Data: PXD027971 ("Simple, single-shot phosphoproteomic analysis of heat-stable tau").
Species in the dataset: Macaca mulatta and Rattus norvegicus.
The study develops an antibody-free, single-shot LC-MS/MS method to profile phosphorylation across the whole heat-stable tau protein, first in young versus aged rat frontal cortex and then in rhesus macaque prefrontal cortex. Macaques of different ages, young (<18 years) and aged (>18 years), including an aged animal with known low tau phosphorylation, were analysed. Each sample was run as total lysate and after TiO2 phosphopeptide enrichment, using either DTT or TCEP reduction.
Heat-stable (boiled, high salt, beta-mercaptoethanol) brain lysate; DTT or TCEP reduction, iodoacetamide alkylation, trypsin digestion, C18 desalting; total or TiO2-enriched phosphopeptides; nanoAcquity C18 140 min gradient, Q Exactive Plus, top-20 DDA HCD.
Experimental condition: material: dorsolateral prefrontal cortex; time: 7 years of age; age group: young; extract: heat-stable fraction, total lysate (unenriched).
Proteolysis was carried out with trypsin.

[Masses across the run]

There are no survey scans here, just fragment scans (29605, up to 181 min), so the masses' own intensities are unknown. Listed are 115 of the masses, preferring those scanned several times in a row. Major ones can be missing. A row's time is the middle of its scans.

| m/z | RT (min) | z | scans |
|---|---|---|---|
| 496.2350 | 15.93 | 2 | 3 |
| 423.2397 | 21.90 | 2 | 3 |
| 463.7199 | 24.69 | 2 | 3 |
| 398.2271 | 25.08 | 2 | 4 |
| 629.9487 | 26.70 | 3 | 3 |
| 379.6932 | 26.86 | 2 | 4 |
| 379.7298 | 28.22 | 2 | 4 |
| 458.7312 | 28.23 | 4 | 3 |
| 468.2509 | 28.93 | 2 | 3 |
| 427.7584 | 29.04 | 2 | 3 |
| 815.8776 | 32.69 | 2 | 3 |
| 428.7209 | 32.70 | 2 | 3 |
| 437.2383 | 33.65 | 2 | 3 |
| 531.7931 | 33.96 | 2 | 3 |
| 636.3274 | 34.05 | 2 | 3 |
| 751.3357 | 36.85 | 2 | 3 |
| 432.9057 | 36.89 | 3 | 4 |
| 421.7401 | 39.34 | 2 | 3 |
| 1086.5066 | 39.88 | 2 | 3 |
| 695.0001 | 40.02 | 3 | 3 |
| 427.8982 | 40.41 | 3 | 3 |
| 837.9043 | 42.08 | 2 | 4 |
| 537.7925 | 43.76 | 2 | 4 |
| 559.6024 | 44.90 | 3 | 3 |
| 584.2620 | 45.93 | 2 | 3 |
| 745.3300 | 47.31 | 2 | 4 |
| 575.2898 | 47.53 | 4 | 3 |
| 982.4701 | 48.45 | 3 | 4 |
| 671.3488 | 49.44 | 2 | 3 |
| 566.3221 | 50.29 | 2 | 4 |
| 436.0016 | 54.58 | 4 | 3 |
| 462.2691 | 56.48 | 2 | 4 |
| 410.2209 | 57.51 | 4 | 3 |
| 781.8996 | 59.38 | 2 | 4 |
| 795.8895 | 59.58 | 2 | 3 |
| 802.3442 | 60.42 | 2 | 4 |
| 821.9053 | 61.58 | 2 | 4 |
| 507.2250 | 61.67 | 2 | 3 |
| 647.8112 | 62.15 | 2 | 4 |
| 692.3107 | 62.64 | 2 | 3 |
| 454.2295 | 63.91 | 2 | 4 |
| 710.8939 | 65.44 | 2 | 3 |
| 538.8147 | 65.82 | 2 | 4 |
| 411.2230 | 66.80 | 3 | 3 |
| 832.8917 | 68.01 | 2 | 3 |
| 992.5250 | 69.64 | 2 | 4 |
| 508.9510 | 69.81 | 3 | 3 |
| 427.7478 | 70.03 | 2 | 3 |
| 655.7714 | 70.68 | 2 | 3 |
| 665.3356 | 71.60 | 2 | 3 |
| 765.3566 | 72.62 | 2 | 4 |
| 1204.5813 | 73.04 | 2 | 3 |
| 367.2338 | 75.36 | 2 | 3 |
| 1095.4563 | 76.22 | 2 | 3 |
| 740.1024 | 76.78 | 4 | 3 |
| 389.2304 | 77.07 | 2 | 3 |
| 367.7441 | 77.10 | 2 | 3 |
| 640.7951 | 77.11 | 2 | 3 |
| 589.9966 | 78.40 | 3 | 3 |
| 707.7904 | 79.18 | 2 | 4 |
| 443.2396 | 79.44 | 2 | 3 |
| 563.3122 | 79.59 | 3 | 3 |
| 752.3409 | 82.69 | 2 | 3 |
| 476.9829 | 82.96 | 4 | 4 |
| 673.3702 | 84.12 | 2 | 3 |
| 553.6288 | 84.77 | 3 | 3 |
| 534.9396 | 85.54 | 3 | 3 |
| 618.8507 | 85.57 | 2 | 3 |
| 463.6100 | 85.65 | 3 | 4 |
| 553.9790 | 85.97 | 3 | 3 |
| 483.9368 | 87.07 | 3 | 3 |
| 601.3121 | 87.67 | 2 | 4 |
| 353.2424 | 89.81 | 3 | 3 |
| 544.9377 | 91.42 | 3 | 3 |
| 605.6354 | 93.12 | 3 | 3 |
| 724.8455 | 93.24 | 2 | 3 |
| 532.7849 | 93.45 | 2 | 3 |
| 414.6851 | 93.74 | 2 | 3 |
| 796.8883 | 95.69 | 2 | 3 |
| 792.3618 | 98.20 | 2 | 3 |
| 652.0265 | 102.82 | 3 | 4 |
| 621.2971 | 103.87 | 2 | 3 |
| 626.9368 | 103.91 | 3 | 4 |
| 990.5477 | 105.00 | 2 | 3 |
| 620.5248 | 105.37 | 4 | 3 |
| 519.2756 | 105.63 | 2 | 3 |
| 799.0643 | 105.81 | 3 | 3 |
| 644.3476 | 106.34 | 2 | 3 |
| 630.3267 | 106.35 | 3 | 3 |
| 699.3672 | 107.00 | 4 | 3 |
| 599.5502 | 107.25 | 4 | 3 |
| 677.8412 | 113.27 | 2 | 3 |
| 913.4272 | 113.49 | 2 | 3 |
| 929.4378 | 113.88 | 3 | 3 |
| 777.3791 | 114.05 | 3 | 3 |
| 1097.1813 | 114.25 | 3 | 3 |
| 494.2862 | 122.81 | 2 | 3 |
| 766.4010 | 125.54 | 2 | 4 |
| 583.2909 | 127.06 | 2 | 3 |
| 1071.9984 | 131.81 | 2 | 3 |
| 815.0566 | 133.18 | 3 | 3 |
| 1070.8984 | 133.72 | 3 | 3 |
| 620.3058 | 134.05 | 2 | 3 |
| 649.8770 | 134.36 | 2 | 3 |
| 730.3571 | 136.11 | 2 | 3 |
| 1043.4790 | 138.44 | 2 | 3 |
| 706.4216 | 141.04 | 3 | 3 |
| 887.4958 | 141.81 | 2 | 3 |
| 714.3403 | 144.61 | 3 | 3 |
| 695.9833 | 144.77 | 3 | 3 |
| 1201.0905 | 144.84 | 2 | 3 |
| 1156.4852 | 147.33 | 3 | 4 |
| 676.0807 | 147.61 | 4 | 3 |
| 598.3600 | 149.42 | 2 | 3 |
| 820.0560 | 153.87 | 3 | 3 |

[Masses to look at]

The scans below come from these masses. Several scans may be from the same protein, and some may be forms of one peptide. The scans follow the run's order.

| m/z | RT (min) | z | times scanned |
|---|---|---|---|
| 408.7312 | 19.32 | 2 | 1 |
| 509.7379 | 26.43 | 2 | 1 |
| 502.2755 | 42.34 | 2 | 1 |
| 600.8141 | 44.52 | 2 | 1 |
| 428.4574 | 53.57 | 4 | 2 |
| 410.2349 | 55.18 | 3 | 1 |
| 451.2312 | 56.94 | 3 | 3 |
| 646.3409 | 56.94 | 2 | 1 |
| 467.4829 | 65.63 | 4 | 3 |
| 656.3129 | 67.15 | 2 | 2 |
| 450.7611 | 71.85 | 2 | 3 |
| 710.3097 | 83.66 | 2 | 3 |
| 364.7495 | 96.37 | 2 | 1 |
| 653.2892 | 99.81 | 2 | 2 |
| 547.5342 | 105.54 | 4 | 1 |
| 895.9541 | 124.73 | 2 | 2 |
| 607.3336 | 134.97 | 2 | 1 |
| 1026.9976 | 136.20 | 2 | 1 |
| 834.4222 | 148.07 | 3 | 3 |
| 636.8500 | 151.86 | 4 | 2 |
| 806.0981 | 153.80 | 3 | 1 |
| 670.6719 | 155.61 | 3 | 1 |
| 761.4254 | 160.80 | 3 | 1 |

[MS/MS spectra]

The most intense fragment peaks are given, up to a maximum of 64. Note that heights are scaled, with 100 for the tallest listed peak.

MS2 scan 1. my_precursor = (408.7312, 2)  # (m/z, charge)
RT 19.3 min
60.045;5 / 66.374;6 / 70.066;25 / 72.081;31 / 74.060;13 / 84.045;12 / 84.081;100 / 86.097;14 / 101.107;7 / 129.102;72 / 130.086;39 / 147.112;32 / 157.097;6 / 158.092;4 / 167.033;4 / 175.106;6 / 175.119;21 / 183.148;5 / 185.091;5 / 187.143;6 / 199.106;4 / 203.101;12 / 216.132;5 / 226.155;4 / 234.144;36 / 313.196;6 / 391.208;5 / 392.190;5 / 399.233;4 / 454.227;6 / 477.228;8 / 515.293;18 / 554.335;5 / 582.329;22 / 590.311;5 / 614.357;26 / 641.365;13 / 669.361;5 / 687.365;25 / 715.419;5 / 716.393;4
Suggested sequence: TTVDRPK
Confidence: likely, 80%
Protein: Sorbin and SH3 domain containing 2 (SORBS2, F6S7N6), if the peptide is right
Assigned peaks:
  147.112 y1
  515.293 y4
  614.357 y5
  715.419 y6
  203.101 b2
  129.102 y1-H2O
  130.086 y1-NH3
  226.155 y2-H2O
  185.091 b2-H2O
  74.060 a1
  175.106 a2
  70.066 immonium P
  72.081 immonium V
  84.081 immonium K-NH3
  101.107 immonium K

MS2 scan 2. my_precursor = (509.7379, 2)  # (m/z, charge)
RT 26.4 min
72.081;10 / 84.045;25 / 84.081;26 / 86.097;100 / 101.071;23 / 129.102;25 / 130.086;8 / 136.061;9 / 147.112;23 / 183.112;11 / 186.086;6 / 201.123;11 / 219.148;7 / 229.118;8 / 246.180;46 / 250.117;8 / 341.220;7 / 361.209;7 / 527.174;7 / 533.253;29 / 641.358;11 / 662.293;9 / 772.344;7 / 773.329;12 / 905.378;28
Suggested sequence: LDQEGDDVK
Confidence: confident, 99%
Protein: LRR binding FLII interacting protein 1 (LRRFIP1, A0A5F8A9S6)
Assigned peaks:
  147.112 y1
  246.180 y2
  361.209 y3
  533.253 y5
  662.293 y6
  905.378 y8
  229.118 b2
  129.102 y1-H2O
  130.086 y1-NH3
  772.344 y7-H2O
  773.329 y7-NH3
  201.123 a2
  72.081 immonium V
  84.045 immonium E-H2O
  84.081 immonium K-NH3
  86.097 immonium L/I
  101.071 immonium Q

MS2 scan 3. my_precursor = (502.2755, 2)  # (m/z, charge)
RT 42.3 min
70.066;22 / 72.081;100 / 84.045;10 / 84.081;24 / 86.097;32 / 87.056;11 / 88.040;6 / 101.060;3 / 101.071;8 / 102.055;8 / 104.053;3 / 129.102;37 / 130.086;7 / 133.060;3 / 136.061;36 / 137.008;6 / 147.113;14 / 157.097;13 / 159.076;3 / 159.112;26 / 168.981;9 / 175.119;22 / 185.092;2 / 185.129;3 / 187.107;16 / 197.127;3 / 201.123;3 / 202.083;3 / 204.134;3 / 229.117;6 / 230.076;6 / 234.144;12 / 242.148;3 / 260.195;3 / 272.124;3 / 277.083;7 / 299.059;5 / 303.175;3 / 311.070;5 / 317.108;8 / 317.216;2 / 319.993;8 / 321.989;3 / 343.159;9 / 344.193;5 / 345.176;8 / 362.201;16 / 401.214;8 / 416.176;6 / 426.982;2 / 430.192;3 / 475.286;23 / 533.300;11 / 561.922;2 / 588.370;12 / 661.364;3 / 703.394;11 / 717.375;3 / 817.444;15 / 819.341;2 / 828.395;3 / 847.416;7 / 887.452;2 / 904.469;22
Suggested sequence: VSNDIIQSK
Confidence: confident, 99%
Protein: Neural cell adhesion molecule 2 (NCAM2, A0A5F7ZYZ2)
Assigned peaks:
  147.113 y1
  234.144 y2
  362.201 y3
  475.286 y4
  588.370 y5
  703.394 y6
  817.444 y7
  904.469 y8
  187.107 b2
  416.176 b4
  129.102 y1-H2O
  130.086 y1-NH3
  344.193 y3-H2O
  345.176 y3-NH3
  887.452 y8-NH3
  159.112 a2
  201.123 DI-CO internal
  202.083 SN internal
  229.117 DI internal
  230.076 ND internal
  242.148 IQ internal
  317.108 SND internal
  343.159 NDI internal
  430.192 SNDI internal
  72.081 immonium V
  84.045 immonium Q-NH3
  84.081 immonium K-NH3
  86.097 immonium L/I
  87.056 immonium N
  88.040 immonium D
  101.071 immonium Q

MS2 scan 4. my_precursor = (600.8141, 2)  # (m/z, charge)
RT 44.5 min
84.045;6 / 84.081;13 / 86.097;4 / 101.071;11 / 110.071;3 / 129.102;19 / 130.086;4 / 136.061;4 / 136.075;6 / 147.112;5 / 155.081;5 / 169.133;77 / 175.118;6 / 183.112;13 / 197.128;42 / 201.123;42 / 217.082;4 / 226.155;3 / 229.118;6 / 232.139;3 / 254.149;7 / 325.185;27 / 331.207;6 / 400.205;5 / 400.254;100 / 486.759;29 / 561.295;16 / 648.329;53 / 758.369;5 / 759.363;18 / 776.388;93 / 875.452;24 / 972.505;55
Suggested sequence: EVPVQSTEVGR
Confidence: confident, 99%
Protein: LRR binding FLII interacting protein 1 (LRRFIP1, A0A5F8A9S6)
Assigned peaks:
  175.118 y1
  232.139 y2
  331.207 y3
  561.295 y5
  648.329 y6
  776.388 y7
  875.452 y8
  972.505 y9
  486.759 y9 2+
  229.118 b2
  758.369 y7-H2O
  759.363 y7-NH3
  201.123 a2
  169.133 VP-CO internal
  197.128 VP internal
  325.185 PVQ internal
  84.045 immonium E-H2O
  101.071 immonium Q

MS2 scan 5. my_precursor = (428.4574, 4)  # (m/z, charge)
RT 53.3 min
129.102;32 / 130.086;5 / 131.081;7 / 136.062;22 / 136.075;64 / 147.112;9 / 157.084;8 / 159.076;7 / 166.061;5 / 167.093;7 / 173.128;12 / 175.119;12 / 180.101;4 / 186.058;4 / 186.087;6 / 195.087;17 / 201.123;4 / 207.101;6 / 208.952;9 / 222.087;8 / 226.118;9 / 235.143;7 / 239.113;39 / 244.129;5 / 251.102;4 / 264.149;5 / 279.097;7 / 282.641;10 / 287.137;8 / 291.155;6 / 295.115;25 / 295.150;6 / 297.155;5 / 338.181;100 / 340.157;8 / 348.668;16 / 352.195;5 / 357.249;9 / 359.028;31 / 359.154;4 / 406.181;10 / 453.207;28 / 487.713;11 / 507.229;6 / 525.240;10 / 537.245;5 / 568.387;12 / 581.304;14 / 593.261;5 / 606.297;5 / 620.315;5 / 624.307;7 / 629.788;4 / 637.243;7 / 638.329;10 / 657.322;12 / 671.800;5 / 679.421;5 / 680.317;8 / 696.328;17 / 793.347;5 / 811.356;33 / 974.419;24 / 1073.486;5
Suggested sequence: ITHTGQVYDDKDYR
Confidence: confident, 99%
Protein: NADH dehydrogenase [ubiquinone] iron-sulfur protein 6, mitochondrial (EGK_16330, A0A8J8XJQ3)
Assigned peaks:
  175.119 y1
  338.181 y2
  453.207 y3
  581.304 y4
  291.155 y4 2+
  696.328 y5
  348.668 y5 2+
  811.356 y6
  406.181 y6 2+
  974.419 y7
  487.713 y7 2+
  1073.486 y8
  537.245 y8 2+
  629.788 y10 2+
  680.317 y11 2+
  352.195 b3
  638.329 b6
  282.641 y4-NH3 2+
  340.157 y5-NH3 2+
  793.347 y6-H2O
  671.800 y11-NH3 2+
  620.315 b6-H2O
  131.081 TG-CO internal
  159.076 TG internal
  186.087 GQ internal
  239.113 TH internal
  244.129 DK internal
  251.102 YD-CO internal
  279.097 YD internal
  287.137 TGQ internal
  359.154 DDK internal
  136.075 immonium Y

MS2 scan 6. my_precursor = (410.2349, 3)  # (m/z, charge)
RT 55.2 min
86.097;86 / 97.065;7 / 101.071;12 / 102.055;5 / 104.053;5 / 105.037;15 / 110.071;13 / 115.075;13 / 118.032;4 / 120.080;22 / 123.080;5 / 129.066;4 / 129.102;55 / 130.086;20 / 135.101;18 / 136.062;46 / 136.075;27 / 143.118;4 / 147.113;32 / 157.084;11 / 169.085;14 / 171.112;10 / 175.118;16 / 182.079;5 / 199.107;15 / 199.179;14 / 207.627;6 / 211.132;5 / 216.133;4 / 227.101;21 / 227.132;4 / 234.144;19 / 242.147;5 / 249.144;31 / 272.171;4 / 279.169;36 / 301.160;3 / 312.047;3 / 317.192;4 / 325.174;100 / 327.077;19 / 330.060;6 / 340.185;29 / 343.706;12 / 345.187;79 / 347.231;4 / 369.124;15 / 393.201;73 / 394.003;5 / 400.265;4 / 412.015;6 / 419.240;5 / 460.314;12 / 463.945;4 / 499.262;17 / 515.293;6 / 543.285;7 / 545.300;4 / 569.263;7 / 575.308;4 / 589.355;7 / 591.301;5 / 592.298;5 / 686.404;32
Suggested sequence: RSTPTPELISK
Confidence: confident, 99%
Protein: SH3-containing GRB2-like protein 3-interacting protein 1 (SGIP1, F7HM60)
Assigned peaks:
  147.113 y1
  234.144 y2
  347.231 y3
  460.314 y4
  589.355 y5
  686.404 y6
  343.706 y6 2+
  345.187 b3
  543.285 b5
  129.102 y1-H2O
  130.086 y1-NH3
  216.133 y2-H2O
  317.192 a3
  515.293 a5
  340.185 PEL internal
  86.097 immonium L/I
  102.055 immonium E

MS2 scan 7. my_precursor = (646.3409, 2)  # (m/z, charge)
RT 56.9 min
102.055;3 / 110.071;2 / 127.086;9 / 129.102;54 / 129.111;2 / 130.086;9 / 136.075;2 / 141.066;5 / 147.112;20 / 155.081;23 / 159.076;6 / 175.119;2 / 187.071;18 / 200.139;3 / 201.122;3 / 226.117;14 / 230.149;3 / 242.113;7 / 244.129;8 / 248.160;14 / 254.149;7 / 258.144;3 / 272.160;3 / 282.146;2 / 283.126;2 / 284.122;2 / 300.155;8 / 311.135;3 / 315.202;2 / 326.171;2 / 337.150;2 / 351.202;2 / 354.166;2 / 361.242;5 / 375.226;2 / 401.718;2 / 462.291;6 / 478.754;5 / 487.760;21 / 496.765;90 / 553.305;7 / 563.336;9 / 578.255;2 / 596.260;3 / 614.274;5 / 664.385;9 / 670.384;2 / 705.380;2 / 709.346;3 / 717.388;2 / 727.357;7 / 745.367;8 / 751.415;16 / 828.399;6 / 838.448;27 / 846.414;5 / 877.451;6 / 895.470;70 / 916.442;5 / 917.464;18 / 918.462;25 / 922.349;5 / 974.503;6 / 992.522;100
Suggested sequence: ADLPGSSTTTLTK
Confidence: confident, 99%
Protein: a variant or close relative of Sorbin and SH3 domain containing 2 (SORBS2, F6S7N6)
Assigned peaks:
  147.112 y1
  248.160 y2
  361.242 y3
  462.291 y4
  563.336 y5
  664.385 y6
  751.415 y7
  838.448 y8
  895.470 y9
  992.522 y10
  496.765 y10 2+
  553.305 y11 2+
  187.071 b2
  300.155 b3
  129.102 y1-H2O
  130.086 y1-NH3
  230.149 y2-H2O
  877.451 y9-H2O
  974.503 y10-H2O
  487.760 y10-H2O 2+
  282.146 b3-H2O
  159.076 a2
  272.160 a3
  127.086 PG-CO internal
  155.081 PG internal
  242.113 PGS internal
  326.171 DLP internal

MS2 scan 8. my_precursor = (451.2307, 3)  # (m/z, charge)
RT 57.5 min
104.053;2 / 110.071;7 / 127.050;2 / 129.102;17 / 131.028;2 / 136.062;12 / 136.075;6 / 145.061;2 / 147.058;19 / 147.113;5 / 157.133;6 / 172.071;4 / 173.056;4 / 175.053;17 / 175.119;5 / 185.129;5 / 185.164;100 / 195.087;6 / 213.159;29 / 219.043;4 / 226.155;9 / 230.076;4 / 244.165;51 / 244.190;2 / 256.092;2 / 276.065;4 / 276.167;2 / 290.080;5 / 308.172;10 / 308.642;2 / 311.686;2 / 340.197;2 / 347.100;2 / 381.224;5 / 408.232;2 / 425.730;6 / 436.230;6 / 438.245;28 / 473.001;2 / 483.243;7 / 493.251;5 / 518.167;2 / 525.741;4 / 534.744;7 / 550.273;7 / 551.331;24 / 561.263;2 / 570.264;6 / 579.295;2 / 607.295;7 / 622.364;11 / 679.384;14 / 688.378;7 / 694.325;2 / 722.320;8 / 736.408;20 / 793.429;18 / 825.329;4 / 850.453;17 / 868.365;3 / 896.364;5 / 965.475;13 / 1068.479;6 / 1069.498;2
Suggested sequence: VIACDGGGGALGHPK
Confidence: confident, 99%
Protein: NADH dehydrogenase [ubiquinone] iron-sulfur protein 6, mitochondrial (EGK_16330, A0A8J8XJQ3)
Assigned peaks:
  147.113 y1
  244.165 y2
  381.224 y3
  438.245 y4
  551.331 y5
  276.167 y5 2+
  622.364 y6
  311.686 y6 2+
  679.384 y7
  340.197 y7 2+
  736.408 y8
  793.429 y9
  850.453 y10
  425.730 y10 2+
  965.475 y11
  483.243 y11 2+
  1068.479 y12
  534.744 y12 2+
  570.264 y13 2+
  213.159 b2
  129.102 y1-H2O
  226.155 y2-H2O
  525.741 y12-H2O 2+
  561.263 y13-H2O 2+
  185.164 a2
  145.061 DG-CO internal
  147.058 AC-CO internal
  157.133 IA-CO internal
  172.071 GGG internal
  173.056 DG internal
  175.053 AC internal
  185.129 IA internal
  195.087 GH internal
  219.043 CD internal
  230.076 DGG internal
  276.065 CDG internal
  290.080 ACD internal
  308.172 LGH internal
  347.100 ACDG internal
  110.071 immonium H

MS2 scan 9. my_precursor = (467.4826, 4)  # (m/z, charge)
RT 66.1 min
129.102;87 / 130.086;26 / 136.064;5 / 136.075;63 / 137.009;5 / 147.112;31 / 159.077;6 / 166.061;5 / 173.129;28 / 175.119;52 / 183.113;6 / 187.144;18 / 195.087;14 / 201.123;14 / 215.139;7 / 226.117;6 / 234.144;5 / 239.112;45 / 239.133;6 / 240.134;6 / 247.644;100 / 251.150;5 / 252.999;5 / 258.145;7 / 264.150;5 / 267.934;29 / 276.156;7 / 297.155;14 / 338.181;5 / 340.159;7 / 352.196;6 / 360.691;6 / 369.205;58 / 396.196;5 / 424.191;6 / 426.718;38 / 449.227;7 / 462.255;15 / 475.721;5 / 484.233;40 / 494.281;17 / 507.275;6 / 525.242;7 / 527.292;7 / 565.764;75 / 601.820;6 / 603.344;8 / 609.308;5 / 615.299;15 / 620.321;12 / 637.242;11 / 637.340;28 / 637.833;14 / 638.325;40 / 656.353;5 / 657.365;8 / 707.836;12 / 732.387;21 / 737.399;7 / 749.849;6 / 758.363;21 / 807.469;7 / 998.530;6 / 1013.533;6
Relative to scan 5, this peptide measures about 156.10 Da heavier. Shared peaks include that scan's b3, b6 and y1. Moved by the same mass, divided by the ion's charge: that scan's y2 to 494.281 (y3 here), y3 to 609.308 (y4 here), y5 2+ to 426.718 (y6 2+ here), y6 2+ to 484.233 (y7 2+ here), y8 2+ to 615.299 (y9 2+ here).
Suggested sequence: ITHTGQVYDDKDYRR
Confidence: confident, 99%
Protein: NADH dehydrogenase [ubiquinone] iron-sulfur protein 6, mitochondrial (EGK_16330, A0A8J8XJQ3)
Assigned peaks:
  175.119 y1
  494.281 y3
  247.644 y3 2+
  609.308 y4
  426.718 y6 2+
  484.233 y7 2+
  615.299 y9 2+
  707.836 y11 2+
  758.363 y12 2+
  215.139 b2
  352.196 b3
  638.325 b6
  737.399 b7
  369.205 b7 2+
  565.764 b10 2+
  239.133 y3-NH3 2+
  475.721 y7-NH3 2+
  749.849 y12-NH3 2+
  620.321 b6-H2O
  360.691 b7-NH3 2+
  187.144 a2
  159.077 TG internal
  239.112 TH internal
  340.159 THT internal
  424.191 HTGQ internal
  136.075 immonium Y

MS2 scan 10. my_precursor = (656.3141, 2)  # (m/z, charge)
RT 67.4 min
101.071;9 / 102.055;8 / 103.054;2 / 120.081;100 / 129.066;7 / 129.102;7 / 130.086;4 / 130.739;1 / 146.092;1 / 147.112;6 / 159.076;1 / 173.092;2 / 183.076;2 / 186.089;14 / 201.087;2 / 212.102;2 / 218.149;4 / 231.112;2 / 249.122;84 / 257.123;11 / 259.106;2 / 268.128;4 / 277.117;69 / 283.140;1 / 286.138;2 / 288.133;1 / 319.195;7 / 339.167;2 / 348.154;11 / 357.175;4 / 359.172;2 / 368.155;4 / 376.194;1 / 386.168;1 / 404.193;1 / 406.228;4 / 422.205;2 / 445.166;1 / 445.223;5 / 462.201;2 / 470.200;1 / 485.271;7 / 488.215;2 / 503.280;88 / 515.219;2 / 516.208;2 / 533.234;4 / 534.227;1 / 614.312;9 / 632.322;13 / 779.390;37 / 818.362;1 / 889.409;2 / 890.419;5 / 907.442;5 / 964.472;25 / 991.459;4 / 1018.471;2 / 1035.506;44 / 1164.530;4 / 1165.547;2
Suggested sequence: FEAGQFEPSTAK
Confidence: confident, 99%
Protein: Cytochrome c oxidase assembly factor 6 homolog (EGK_02123, A0A8J8YG66)
Assigned peaks:
  147.112 y1
  218.149 y2
  319.195 y3
  406.228 y4
  503.280 y5
  632.322 y6
  779.390 y7
  907.442 y8
  964.472 y9
  1035.506 y10
  277.117 b2
  348.154 b3
  533.234 b5
  129.102 y1-H2O
  130.086 y1-NH3
  485.271 y5-H2O
  614.312 y6-H2O
  890.419 y8-NH3
  445.223 y8-H2O 2+
  1018.471 y10-NH3
  259.106 b2-H2O
  515.219 b5-H2O
  516.208 b5-NH3
  249.122 a2
  129.066 AG internal
  173.092 TA internal
  183.076 EA-H2O internal
  201.087 EA internal
  257.123 AGQ internal
  268.128 PST-H2O internal
  286.138 PST internal
  357.175 PSTA internal
  386.168 EAGQ internal
  404.193 AGQF internal
  101.071 immonium Q
  102.055 immonium E
  120.081 immonium F

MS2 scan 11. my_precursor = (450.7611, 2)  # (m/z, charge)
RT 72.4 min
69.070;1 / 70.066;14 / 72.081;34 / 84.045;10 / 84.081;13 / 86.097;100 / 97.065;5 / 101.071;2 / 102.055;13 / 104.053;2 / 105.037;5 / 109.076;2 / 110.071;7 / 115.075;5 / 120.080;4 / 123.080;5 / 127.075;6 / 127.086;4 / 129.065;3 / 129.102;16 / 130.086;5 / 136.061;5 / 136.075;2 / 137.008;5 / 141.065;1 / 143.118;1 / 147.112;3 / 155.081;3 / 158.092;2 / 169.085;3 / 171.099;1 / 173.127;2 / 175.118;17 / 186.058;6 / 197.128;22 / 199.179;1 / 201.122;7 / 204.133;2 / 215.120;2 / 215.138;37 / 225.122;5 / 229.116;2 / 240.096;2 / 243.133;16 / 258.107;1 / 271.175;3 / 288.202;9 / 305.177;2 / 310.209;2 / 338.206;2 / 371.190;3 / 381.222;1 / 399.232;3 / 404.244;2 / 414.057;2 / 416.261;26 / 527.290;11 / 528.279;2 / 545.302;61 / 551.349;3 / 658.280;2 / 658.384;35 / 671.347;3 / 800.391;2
Suggested sequence: unidentified

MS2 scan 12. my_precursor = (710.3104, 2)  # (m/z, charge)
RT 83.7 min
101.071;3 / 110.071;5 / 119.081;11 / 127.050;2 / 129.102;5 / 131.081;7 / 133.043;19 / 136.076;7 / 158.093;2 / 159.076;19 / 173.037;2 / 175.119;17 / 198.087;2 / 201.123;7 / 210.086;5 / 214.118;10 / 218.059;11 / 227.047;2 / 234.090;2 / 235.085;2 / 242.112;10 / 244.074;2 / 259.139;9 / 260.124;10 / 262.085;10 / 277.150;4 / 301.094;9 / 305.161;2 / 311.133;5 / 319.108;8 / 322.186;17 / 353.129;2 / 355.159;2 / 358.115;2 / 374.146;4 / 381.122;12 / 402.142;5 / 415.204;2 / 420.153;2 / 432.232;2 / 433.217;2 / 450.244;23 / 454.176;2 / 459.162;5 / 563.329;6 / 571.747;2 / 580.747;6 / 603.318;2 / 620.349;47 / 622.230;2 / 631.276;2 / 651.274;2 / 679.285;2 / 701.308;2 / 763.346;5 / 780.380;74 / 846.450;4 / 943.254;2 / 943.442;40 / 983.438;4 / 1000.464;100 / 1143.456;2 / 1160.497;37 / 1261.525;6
Suggested sequence: TGTC[+57.0215]GYC[+57.0215]GLQFR
Confidence: confident, 99%
Protein: NADH dehydrogenase [ubiquinone] iron-sulfur protein 6, mitochondrial (EGK_16330, A0A8J8XJQ3)
Assigned peaks:
  175.119 y1
  322.186 y2
  450.244 y3
  563.329 y4
  620.349 y5
  780.380 y6
  943.442 y7
  1000.464 y8
  1160.497 y9
  580.747 y9 2+
  631.276 y10 2+
  159.076 b2
  260.124 b3
  420.153 b4
  158.093 y1-NH3
  305.161 y2-NH3
  432.232 y3-H2O
  433.217 y3-NH3
  603.318 y5-NH3
  763.346 y6-NH3
  983.438 y8-NH3
  1143.456 y9-NH3
  651.274 y11-NH3 2+
  242.112 b3-H2O
  402.142 b4-H2O
  459.162 b5-H2O
  622.230 b6-H2O
  131.081 a2
  701.308 precursor-H2O 2+
  218.059 C[+57.0215]G internal
  234.090 TC[+57.0215]-CO internal
  244.074 TC[+57.0215]-H2O internal
  262.085 TC[+57.0215] internal
  301.094 GTC[+57.0215]-H2O internal
  319.108 GTC[+57.0215] internal
  381.122 C[+57.0215]GY internal
  101.071 immonium Q
  133.043 immonium C(cam)
  136.076 immonium Y

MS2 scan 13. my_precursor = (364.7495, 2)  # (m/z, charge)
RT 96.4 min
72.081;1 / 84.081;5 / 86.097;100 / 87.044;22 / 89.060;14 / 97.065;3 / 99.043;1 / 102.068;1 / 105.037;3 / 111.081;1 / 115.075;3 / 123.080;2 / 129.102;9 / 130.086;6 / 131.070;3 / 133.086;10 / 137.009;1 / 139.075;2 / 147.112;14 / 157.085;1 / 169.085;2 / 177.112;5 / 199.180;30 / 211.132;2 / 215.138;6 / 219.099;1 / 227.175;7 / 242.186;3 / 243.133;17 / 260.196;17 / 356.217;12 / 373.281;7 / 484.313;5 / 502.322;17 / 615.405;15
Suggested sequence: no peptide assigned

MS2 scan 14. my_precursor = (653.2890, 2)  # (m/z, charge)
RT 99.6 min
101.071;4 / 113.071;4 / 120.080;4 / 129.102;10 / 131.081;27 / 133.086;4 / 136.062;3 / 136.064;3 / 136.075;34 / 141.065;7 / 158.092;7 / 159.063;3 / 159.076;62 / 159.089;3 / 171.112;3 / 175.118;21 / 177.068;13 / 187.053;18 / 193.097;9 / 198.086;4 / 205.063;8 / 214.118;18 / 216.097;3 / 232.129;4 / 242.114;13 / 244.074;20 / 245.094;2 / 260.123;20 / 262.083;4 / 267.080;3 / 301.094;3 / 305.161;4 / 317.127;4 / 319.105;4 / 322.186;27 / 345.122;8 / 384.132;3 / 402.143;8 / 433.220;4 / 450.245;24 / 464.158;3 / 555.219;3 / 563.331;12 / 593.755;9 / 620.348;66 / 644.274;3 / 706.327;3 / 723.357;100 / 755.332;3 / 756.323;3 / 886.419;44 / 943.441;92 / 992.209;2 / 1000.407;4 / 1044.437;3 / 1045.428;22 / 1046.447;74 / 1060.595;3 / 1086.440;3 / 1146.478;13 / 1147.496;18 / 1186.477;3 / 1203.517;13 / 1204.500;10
Compared with scan 12, the neutral mass is about 114.04 Da lighter. Recurring here: that scan's b2, b3, y1, y2, y3, y4 and y5. Moved by the same mass: scan 12's y8 to 886.419 (y7 here), y9 to 1046.447.
Suggested sequence: TGTCGYCGLQFR
Confidence: confident, 99%
Protein: NADH dehydrogenase [ubiquinone] iron-sulfur protein 6, mitochondrial (EGK_16330, A0A8J8XJQ3)
Assigned peaks:
  175.118 y1
  322.186 y2
  450.245 y3
  563.331 y4
  620.348 y5
  723.357 y6
  886.419 y7
  943.441 y8
  1046.447 y9
  1147.496 y10
  159.076 b2
  260.123 b3
  158.092 y1-NH3
  305.161 y2-NH3
  433.220 y3-NH3
  706.327 y6-NH3
  593.755 y11-H2O 2+
  141.065 b2-H2O
  242.114 b3-H2O
  345.122 b4-H2O
  402.143 b5-H2O
  131.081 a2
  232.129 a3
  644.274 precursor-H2O 2+
  171.112 GL internal
  177.068 TC-CO internal
  187.053 TC-H2O internal
  205.063 TC internal
  244.074 GTC-H2O internal
  262.083 GTC internal
  267.080 YC internal
  319.105 GTCG internal
  101.071 immonium Q
  120.080 immonium F
  136.075 immonium Y

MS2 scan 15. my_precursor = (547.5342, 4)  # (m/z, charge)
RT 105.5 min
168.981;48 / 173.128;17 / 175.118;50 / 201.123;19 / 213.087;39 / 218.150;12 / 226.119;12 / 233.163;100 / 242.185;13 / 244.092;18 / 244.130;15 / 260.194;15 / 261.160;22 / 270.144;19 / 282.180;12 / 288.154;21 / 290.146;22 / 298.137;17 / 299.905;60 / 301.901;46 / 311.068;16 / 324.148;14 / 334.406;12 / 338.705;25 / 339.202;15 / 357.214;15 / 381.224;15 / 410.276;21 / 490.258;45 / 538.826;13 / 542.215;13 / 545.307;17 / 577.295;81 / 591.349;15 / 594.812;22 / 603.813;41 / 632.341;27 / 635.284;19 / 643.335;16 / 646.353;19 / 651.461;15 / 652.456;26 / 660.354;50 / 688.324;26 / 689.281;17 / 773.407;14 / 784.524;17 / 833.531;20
Suggested sequence: SSILQHERPASLYQSSIDR
Confidence: probable, 90%
Protein: Sorbin and SH3 domain containing 2 (SORBS2, F6S7N6)
Assigned peaks:
  175.118 y1
  290.146 y2
  490.258 y4
  577.295 y5
  288.154 b3
  603.813 b11 2+
  660.354 b12 2+
  688.324 y6-NH3
  270.144 b3-H2O
  594.812 b11-H2O 2+

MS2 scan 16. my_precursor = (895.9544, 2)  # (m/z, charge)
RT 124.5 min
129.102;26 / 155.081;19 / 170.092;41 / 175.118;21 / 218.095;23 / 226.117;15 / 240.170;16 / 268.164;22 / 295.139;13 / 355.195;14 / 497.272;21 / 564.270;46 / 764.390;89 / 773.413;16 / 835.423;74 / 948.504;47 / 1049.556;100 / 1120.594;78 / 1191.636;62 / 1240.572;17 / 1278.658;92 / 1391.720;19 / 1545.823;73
Suggested sequence: NMPGLSAATLASLGGTSSR
Confidence: confident, 99%
Protein: LRR binding FLII interacting protein 1 (LRRFIP1, A0A5F8A9S6)
Assigned peaks:
  175.118 y1
  564.270 y6
  764.390 y8
  835.423 y9
  948.504 y10
  1049.556 y11
  1120.594 y12
  1191.636 y13
  1278.658 y14
  1545.823 y17
  773.413 y17 2+
  218.095 a2
  155.081 PG internal
  268.164 PGL internal
  355.195 PGLS internal
  497.272 PGLSAA internal

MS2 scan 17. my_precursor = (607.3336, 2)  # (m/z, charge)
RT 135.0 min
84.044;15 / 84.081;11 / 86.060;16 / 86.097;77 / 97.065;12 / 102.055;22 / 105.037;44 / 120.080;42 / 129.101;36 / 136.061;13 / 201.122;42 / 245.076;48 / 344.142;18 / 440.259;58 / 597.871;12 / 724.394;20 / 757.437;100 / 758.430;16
Suggested sequence: EDVLGFLPAPR
Confidence: probable, 90%
Protein: Paralemmin 3 (PALM3, F7FV52)
Assigned peaks:
  440.259 y4
  757.437 y7
  245.076 b2
  344.142 b3
  102.055 a1
  84.044 immonium E-H2O
  86.097 immonium L/I
  120.080 immonium F

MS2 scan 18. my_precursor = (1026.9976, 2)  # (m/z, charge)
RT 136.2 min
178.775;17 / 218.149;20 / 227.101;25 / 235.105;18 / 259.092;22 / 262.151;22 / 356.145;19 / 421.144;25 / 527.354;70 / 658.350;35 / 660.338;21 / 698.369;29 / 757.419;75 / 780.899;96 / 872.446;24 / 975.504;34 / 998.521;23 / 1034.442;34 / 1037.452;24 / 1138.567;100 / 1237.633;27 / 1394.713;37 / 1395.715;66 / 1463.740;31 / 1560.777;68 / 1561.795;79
Suggested sequence: FSEEPPEVYGDFEPLVAK
Confidence: probable, 90%
Protein: Torsin-1A-interacting protein 1 (TOR1AIP1, A0A5F8A4Q5)
Assigned peaks:
  218.149 y2
  527.354 y5
  975.504 y9
  1138.567 y10
  1237.633 y11
  1463.740 y13
  1560.777 y14
  780.899 y14 2+
  235.105 b2
  227.101 EP internal
  259.092 EE internal
  356.145 EEP internal

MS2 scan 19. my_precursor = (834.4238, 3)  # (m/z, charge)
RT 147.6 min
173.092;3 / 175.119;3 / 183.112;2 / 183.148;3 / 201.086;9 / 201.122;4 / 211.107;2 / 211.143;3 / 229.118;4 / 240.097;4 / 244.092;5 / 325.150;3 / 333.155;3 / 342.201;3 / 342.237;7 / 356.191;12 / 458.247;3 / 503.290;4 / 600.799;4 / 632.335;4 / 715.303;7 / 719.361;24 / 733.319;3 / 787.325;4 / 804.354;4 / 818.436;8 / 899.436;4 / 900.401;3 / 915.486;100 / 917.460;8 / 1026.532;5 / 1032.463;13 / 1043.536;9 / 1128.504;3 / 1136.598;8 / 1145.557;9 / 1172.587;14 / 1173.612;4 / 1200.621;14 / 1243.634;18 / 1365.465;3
Suggested sequence: EVNENFAIDLIAEQPVSEVQTR
Confidence: confident, 99%
Protein: NADH dehydrogenase [ubiquinone] iron-sulfur protein 6, mitochondrial (EGK_16330, A0A8J8XJQ3)
Assigned peaks:
  175.119 y1
  503.290 y4
  632.335 y5
  719.361 y6
  818.436 y7
  915.486 y8
  458.247 y8 2+
  1043.536 y9
  1172.587 y10
  1243.634 y11
  229.118 b2
  733.319 b6
  804.354 b7
  1032.463 b9
  1145.557 b10
  1026.532 y9-NH3
  211.107 b2-H2O
  325.150 b3-H2O
  715.303 b6-H2O
  787.325 b7-NH3
  899.436 b8-H2O
  900.401 b8-NH3
  1128.504 b10-NH3
  201.122 a2
  173.092 AE-CO internal
  201.086 AE internal
  244.092 NE internal
  333.155 NFA internal
  342.201 IDL internal

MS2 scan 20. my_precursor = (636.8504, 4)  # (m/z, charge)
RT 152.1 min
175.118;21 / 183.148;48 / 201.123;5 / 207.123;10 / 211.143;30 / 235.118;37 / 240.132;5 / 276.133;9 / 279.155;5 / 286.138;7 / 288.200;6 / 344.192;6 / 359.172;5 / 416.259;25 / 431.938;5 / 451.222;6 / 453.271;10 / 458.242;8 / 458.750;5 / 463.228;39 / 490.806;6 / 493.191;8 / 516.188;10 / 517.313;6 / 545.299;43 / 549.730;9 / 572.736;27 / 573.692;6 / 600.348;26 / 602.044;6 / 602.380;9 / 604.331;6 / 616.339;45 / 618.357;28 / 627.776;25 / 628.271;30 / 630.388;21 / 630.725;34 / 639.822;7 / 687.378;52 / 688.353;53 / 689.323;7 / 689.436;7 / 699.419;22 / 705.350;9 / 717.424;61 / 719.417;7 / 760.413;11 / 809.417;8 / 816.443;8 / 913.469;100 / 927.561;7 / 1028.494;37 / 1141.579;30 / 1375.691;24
Suggested sequence: KIQFTVPLLEPHLDPEAAEQIR
Confidence: confident, 99%
Protein: Protein phosphatase 1 regulatory subunit 1A (EGK_03740, A0A8J8XGA7)
Assigned peaks:
  175.118 y1
  288.200 y2
  416.259 y3
  545.299 y4
  616.339 y5
  687.378 y6
  344.192 y6 2+
  913.469 y8
  1028.494 y9
  1141.579 y10
  639.822 y11 2+
  1375.691 y12
  688.353 y12 2+
  809.417 y14 2+
  517.313 b4
  618.357 b5
  717.424 b6
  927.561 b8
  600.348 b5-H2O
  699.419 b6-H2O
  689.436 a6
  183.148 PL-CO internal
  201.123 TV internal
  207.123 PH-CO internal
  211.143 PL internal
  235.118 PH internal
  276.133 QF internal
  453.271 PLLE internal
  463.228 PHLD internal
  689.323 PHLDPE internal

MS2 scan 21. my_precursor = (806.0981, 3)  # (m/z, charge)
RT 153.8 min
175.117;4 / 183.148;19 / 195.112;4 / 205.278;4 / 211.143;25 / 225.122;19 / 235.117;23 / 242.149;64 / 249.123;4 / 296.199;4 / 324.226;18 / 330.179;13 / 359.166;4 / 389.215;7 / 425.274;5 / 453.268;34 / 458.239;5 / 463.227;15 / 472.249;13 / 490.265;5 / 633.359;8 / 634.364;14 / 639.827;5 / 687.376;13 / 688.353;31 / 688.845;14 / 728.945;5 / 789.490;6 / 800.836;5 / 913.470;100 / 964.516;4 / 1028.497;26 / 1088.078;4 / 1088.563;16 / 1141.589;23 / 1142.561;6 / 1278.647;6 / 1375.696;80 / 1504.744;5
Relative to scan 20, the neutral mass is about 128.10 Da lighter. Shared peaks include that scan's y1, y6, y8, y9, y10, y11 2+, y12 and y12 2+. Moved by the same mass: that scan's b4 to 389.215 (b3 here), b5 to 490.265 (b4 here).
Suggested sequence: IQFTVPLLEPHLDPEAAEQIR
Confidence: confident, 99%
Protein: Protein phosphatase 1 regulatory subunit 1A (EGK_03740, A0A8J8XGA7)
Assigned peaks:
  175.117 y1
  687.376 y6
  913.470 y8
  1028.497 y9
  1141.589 y10
  1278.647 y11
  639.827 y11 2+
  1375.696 y12
  688.353 y12 2+
  1504.744 y13
  1088.078 y19 2+
  242.149 b2
  389.215 b3
  490.265 b4
  225.122 b2-NH3
  472.249 b4-H2O
  183.148 PL-CO internal
  211.143 PL internal
  235.117 PH internal
  249.123 FT internal
  324.226 PLL internal
  453.268 PLLE internal
  463.227 PHLD internal

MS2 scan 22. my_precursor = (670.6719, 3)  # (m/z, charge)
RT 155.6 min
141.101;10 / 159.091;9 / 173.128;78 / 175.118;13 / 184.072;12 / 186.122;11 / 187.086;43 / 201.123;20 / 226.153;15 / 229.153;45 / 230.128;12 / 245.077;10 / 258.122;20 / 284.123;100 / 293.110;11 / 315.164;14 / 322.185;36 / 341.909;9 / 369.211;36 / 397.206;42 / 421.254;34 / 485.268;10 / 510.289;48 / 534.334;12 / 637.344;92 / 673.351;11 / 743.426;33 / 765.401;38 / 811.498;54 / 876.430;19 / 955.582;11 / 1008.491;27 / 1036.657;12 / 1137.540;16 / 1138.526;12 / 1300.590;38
Suggested sequence: SLPADILYEDQQCLVFR
Confidence: confident, 99%
Protein: Histidine triad nucleotide binding protein 2 (HINT2, F7GRL0)
Assigned peaks:
  175.118 y1
  322.185 y2
  421.254 y3
  534.334 y4
  637.344 y5
  765.401 y6
  1008.491 y8
  1137.540 y9
  1300.590 y10
  201.123 b2
  369.211 b4
  876.430 y7-NH3
  173.128 a2
  245.077 ED internal
  284.123 PAD internal
  293.110 YE internal
  397.206 LPAD internal
  510.289 PADIL internal
  673.351 PADILY internal

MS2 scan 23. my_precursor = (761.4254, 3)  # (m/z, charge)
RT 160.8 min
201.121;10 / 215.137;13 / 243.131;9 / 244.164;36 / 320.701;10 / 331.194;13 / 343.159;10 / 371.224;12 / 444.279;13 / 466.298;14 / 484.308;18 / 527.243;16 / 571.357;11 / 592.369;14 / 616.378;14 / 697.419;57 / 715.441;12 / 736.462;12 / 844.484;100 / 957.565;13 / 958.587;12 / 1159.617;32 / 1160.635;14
Suggested sequence: IEKLPSINDLDSIFGPVLSPK
Confidence: confident, 99%
Protein: SH3-containing GRB2-like protein 3-interacting protein 1 (SGIP1, F7HM60)
Assigned peaks:
  244.164 y2
  331.194 y3
  444.279 y4
  320.701 y6 2+
  697.419 y7
  844.484 y8
  957.565 y9
  1159.617 y11
  243.131 b2
  371.224 b3
  484.308 b4
  466.298 b4-H2O
  215.137 a2
  201.121 SI internal
  343.159 IND internal
  527.243 PSIND internal

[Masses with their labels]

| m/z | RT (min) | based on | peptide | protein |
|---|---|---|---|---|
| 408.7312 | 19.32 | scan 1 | TTVDRPK (uncertain) | SORBS2, if the peptide is right |
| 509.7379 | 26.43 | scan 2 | LDQEGDDVK | LRRFIP1 |
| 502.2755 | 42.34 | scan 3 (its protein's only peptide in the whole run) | VSNDIIQSK | NCAM2 (rests on one peptide) |
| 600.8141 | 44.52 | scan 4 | EVPVQSTEVGR | LRRFIP1 |
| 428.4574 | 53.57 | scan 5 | ITHTGQVYDDKDYR | NADH dehydrogenase [ubiquinone] iron-sulfur protein 6, mitochondrial (A0A8J8XJQ3) |
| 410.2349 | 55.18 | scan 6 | RSTPTPELISK | SGIP1 |
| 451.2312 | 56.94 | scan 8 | VIACDGGGGALGHPK | NADH dehydrogenase [ubiquinone] iron-sulfur protein 6, mitochondrial (A0A8J8XJQ3) |
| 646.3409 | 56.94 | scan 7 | ADLPGSSTTTLTK | a variant or close relative of SORBS2 |
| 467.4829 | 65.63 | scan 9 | ITHTGQVYDDKDYRR | NADH dehydrogenase [ubiquinone] iron-sulfur protein 6, mitochondrial (A0A8J8XJQ3) |
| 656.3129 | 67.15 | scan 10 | FEAGQFEPSTAK | Cytochrome c oxidase assembly factor 6 homolog (A0A8J8YG66) |
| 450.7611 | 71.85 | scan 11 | unlabelled | - |
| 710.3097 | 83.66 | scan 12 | TGTC[+57.0215]GYC[+57.0215]GLQFR | NADH dehydrogenase [ubiquinone] iron-sulfur protein 6, mitochondrial (A0A8J8XJQ3) |
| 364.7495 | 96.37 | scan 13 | unlabelled | - |
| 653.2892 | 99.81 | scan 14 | TGTCGYCGLQFR | NADH dehydrogenase [ubiquinone] iron-sulfur protein 6, mitochondrial (A0A8J8XJQ3) |
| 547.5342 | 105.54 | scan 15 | SSILQHERPASLYQSSIDR | SORBS2 |
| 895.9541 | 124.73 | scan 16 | NMPGLSAATLASLGGTSSR | LRRFIP1 |
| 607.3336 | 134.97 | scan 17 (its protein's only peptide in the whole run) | EDVLGFLPAPR | PALM3 (rests on one peptide) |
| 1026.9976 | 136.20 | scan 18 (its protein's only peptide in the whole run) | FSEEPPEVYGDFEPLVAK | TOR1AIP1 (rests on one peptide) |
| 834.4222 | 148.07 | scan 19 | EVNENFAIDLIAEQPVSEVQTR | NADH dehydrogenase [ubiquinone] iron-sulfur protein 6, mitochondrial (A0A8J8XJQ3) |
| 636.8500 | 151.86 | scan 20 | KIQFTVPLLEPHLDPEAAEQIR | Protein phosphatase 1 regulatory subunit 1A (A0A8J8XGA7) |
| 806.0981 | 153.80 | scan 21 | IQFTVPLLEPHLDPEAAEQIR | Protein phosphatase 1 regulatory subunit 1A (A0A8J8XGA7) |
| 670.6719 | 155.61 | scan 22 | SLPADILYEDQQCLVFR | HINT2 |
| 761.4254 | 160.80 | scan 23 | IEKLPSINDLDSIFGPVLSPK | SGIP1 |

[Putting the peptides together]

- Scans 2, 4 and 16: 3 peptides of LRR binding FLII interacting protein 1 (LRRFIP1, A0A5F8A9S6). These scans cover residues 99-117, 486-496 and 656-664 of its 808 residues.
- Scans 5, 8, 9, 12, 14 and 19: 5 peptides of NADH dehydrogenase [ubiquinone] iron-sulfur protein 6, mitochondrial (EGK_16330, A0A8J8XJQ3). These scans cover residues 39-53, 62-98 and 109-120 of its 124 residues.
- Scans 6 and 23: 2 peptides of SH3-containing GRB2-like protein 3-interacting protein 1 (SGIP1, F7HM60). These scans cover residues 178-188 and 282-302 of its 828 residues.
- Scans 7 and 15: 2 peptides of Sorbin and SH3 domain containing 2 (SORBS2, F6S7N6) or of its close relatives. Scan 1 may belong here too.
- Scans 20 and 21: 2 peptides of Protein phosphatase 1 regulatory subunit 1A (EGK_03740, A0A8J8XGA7). These scans cover residues 9-30 of its 171 residues.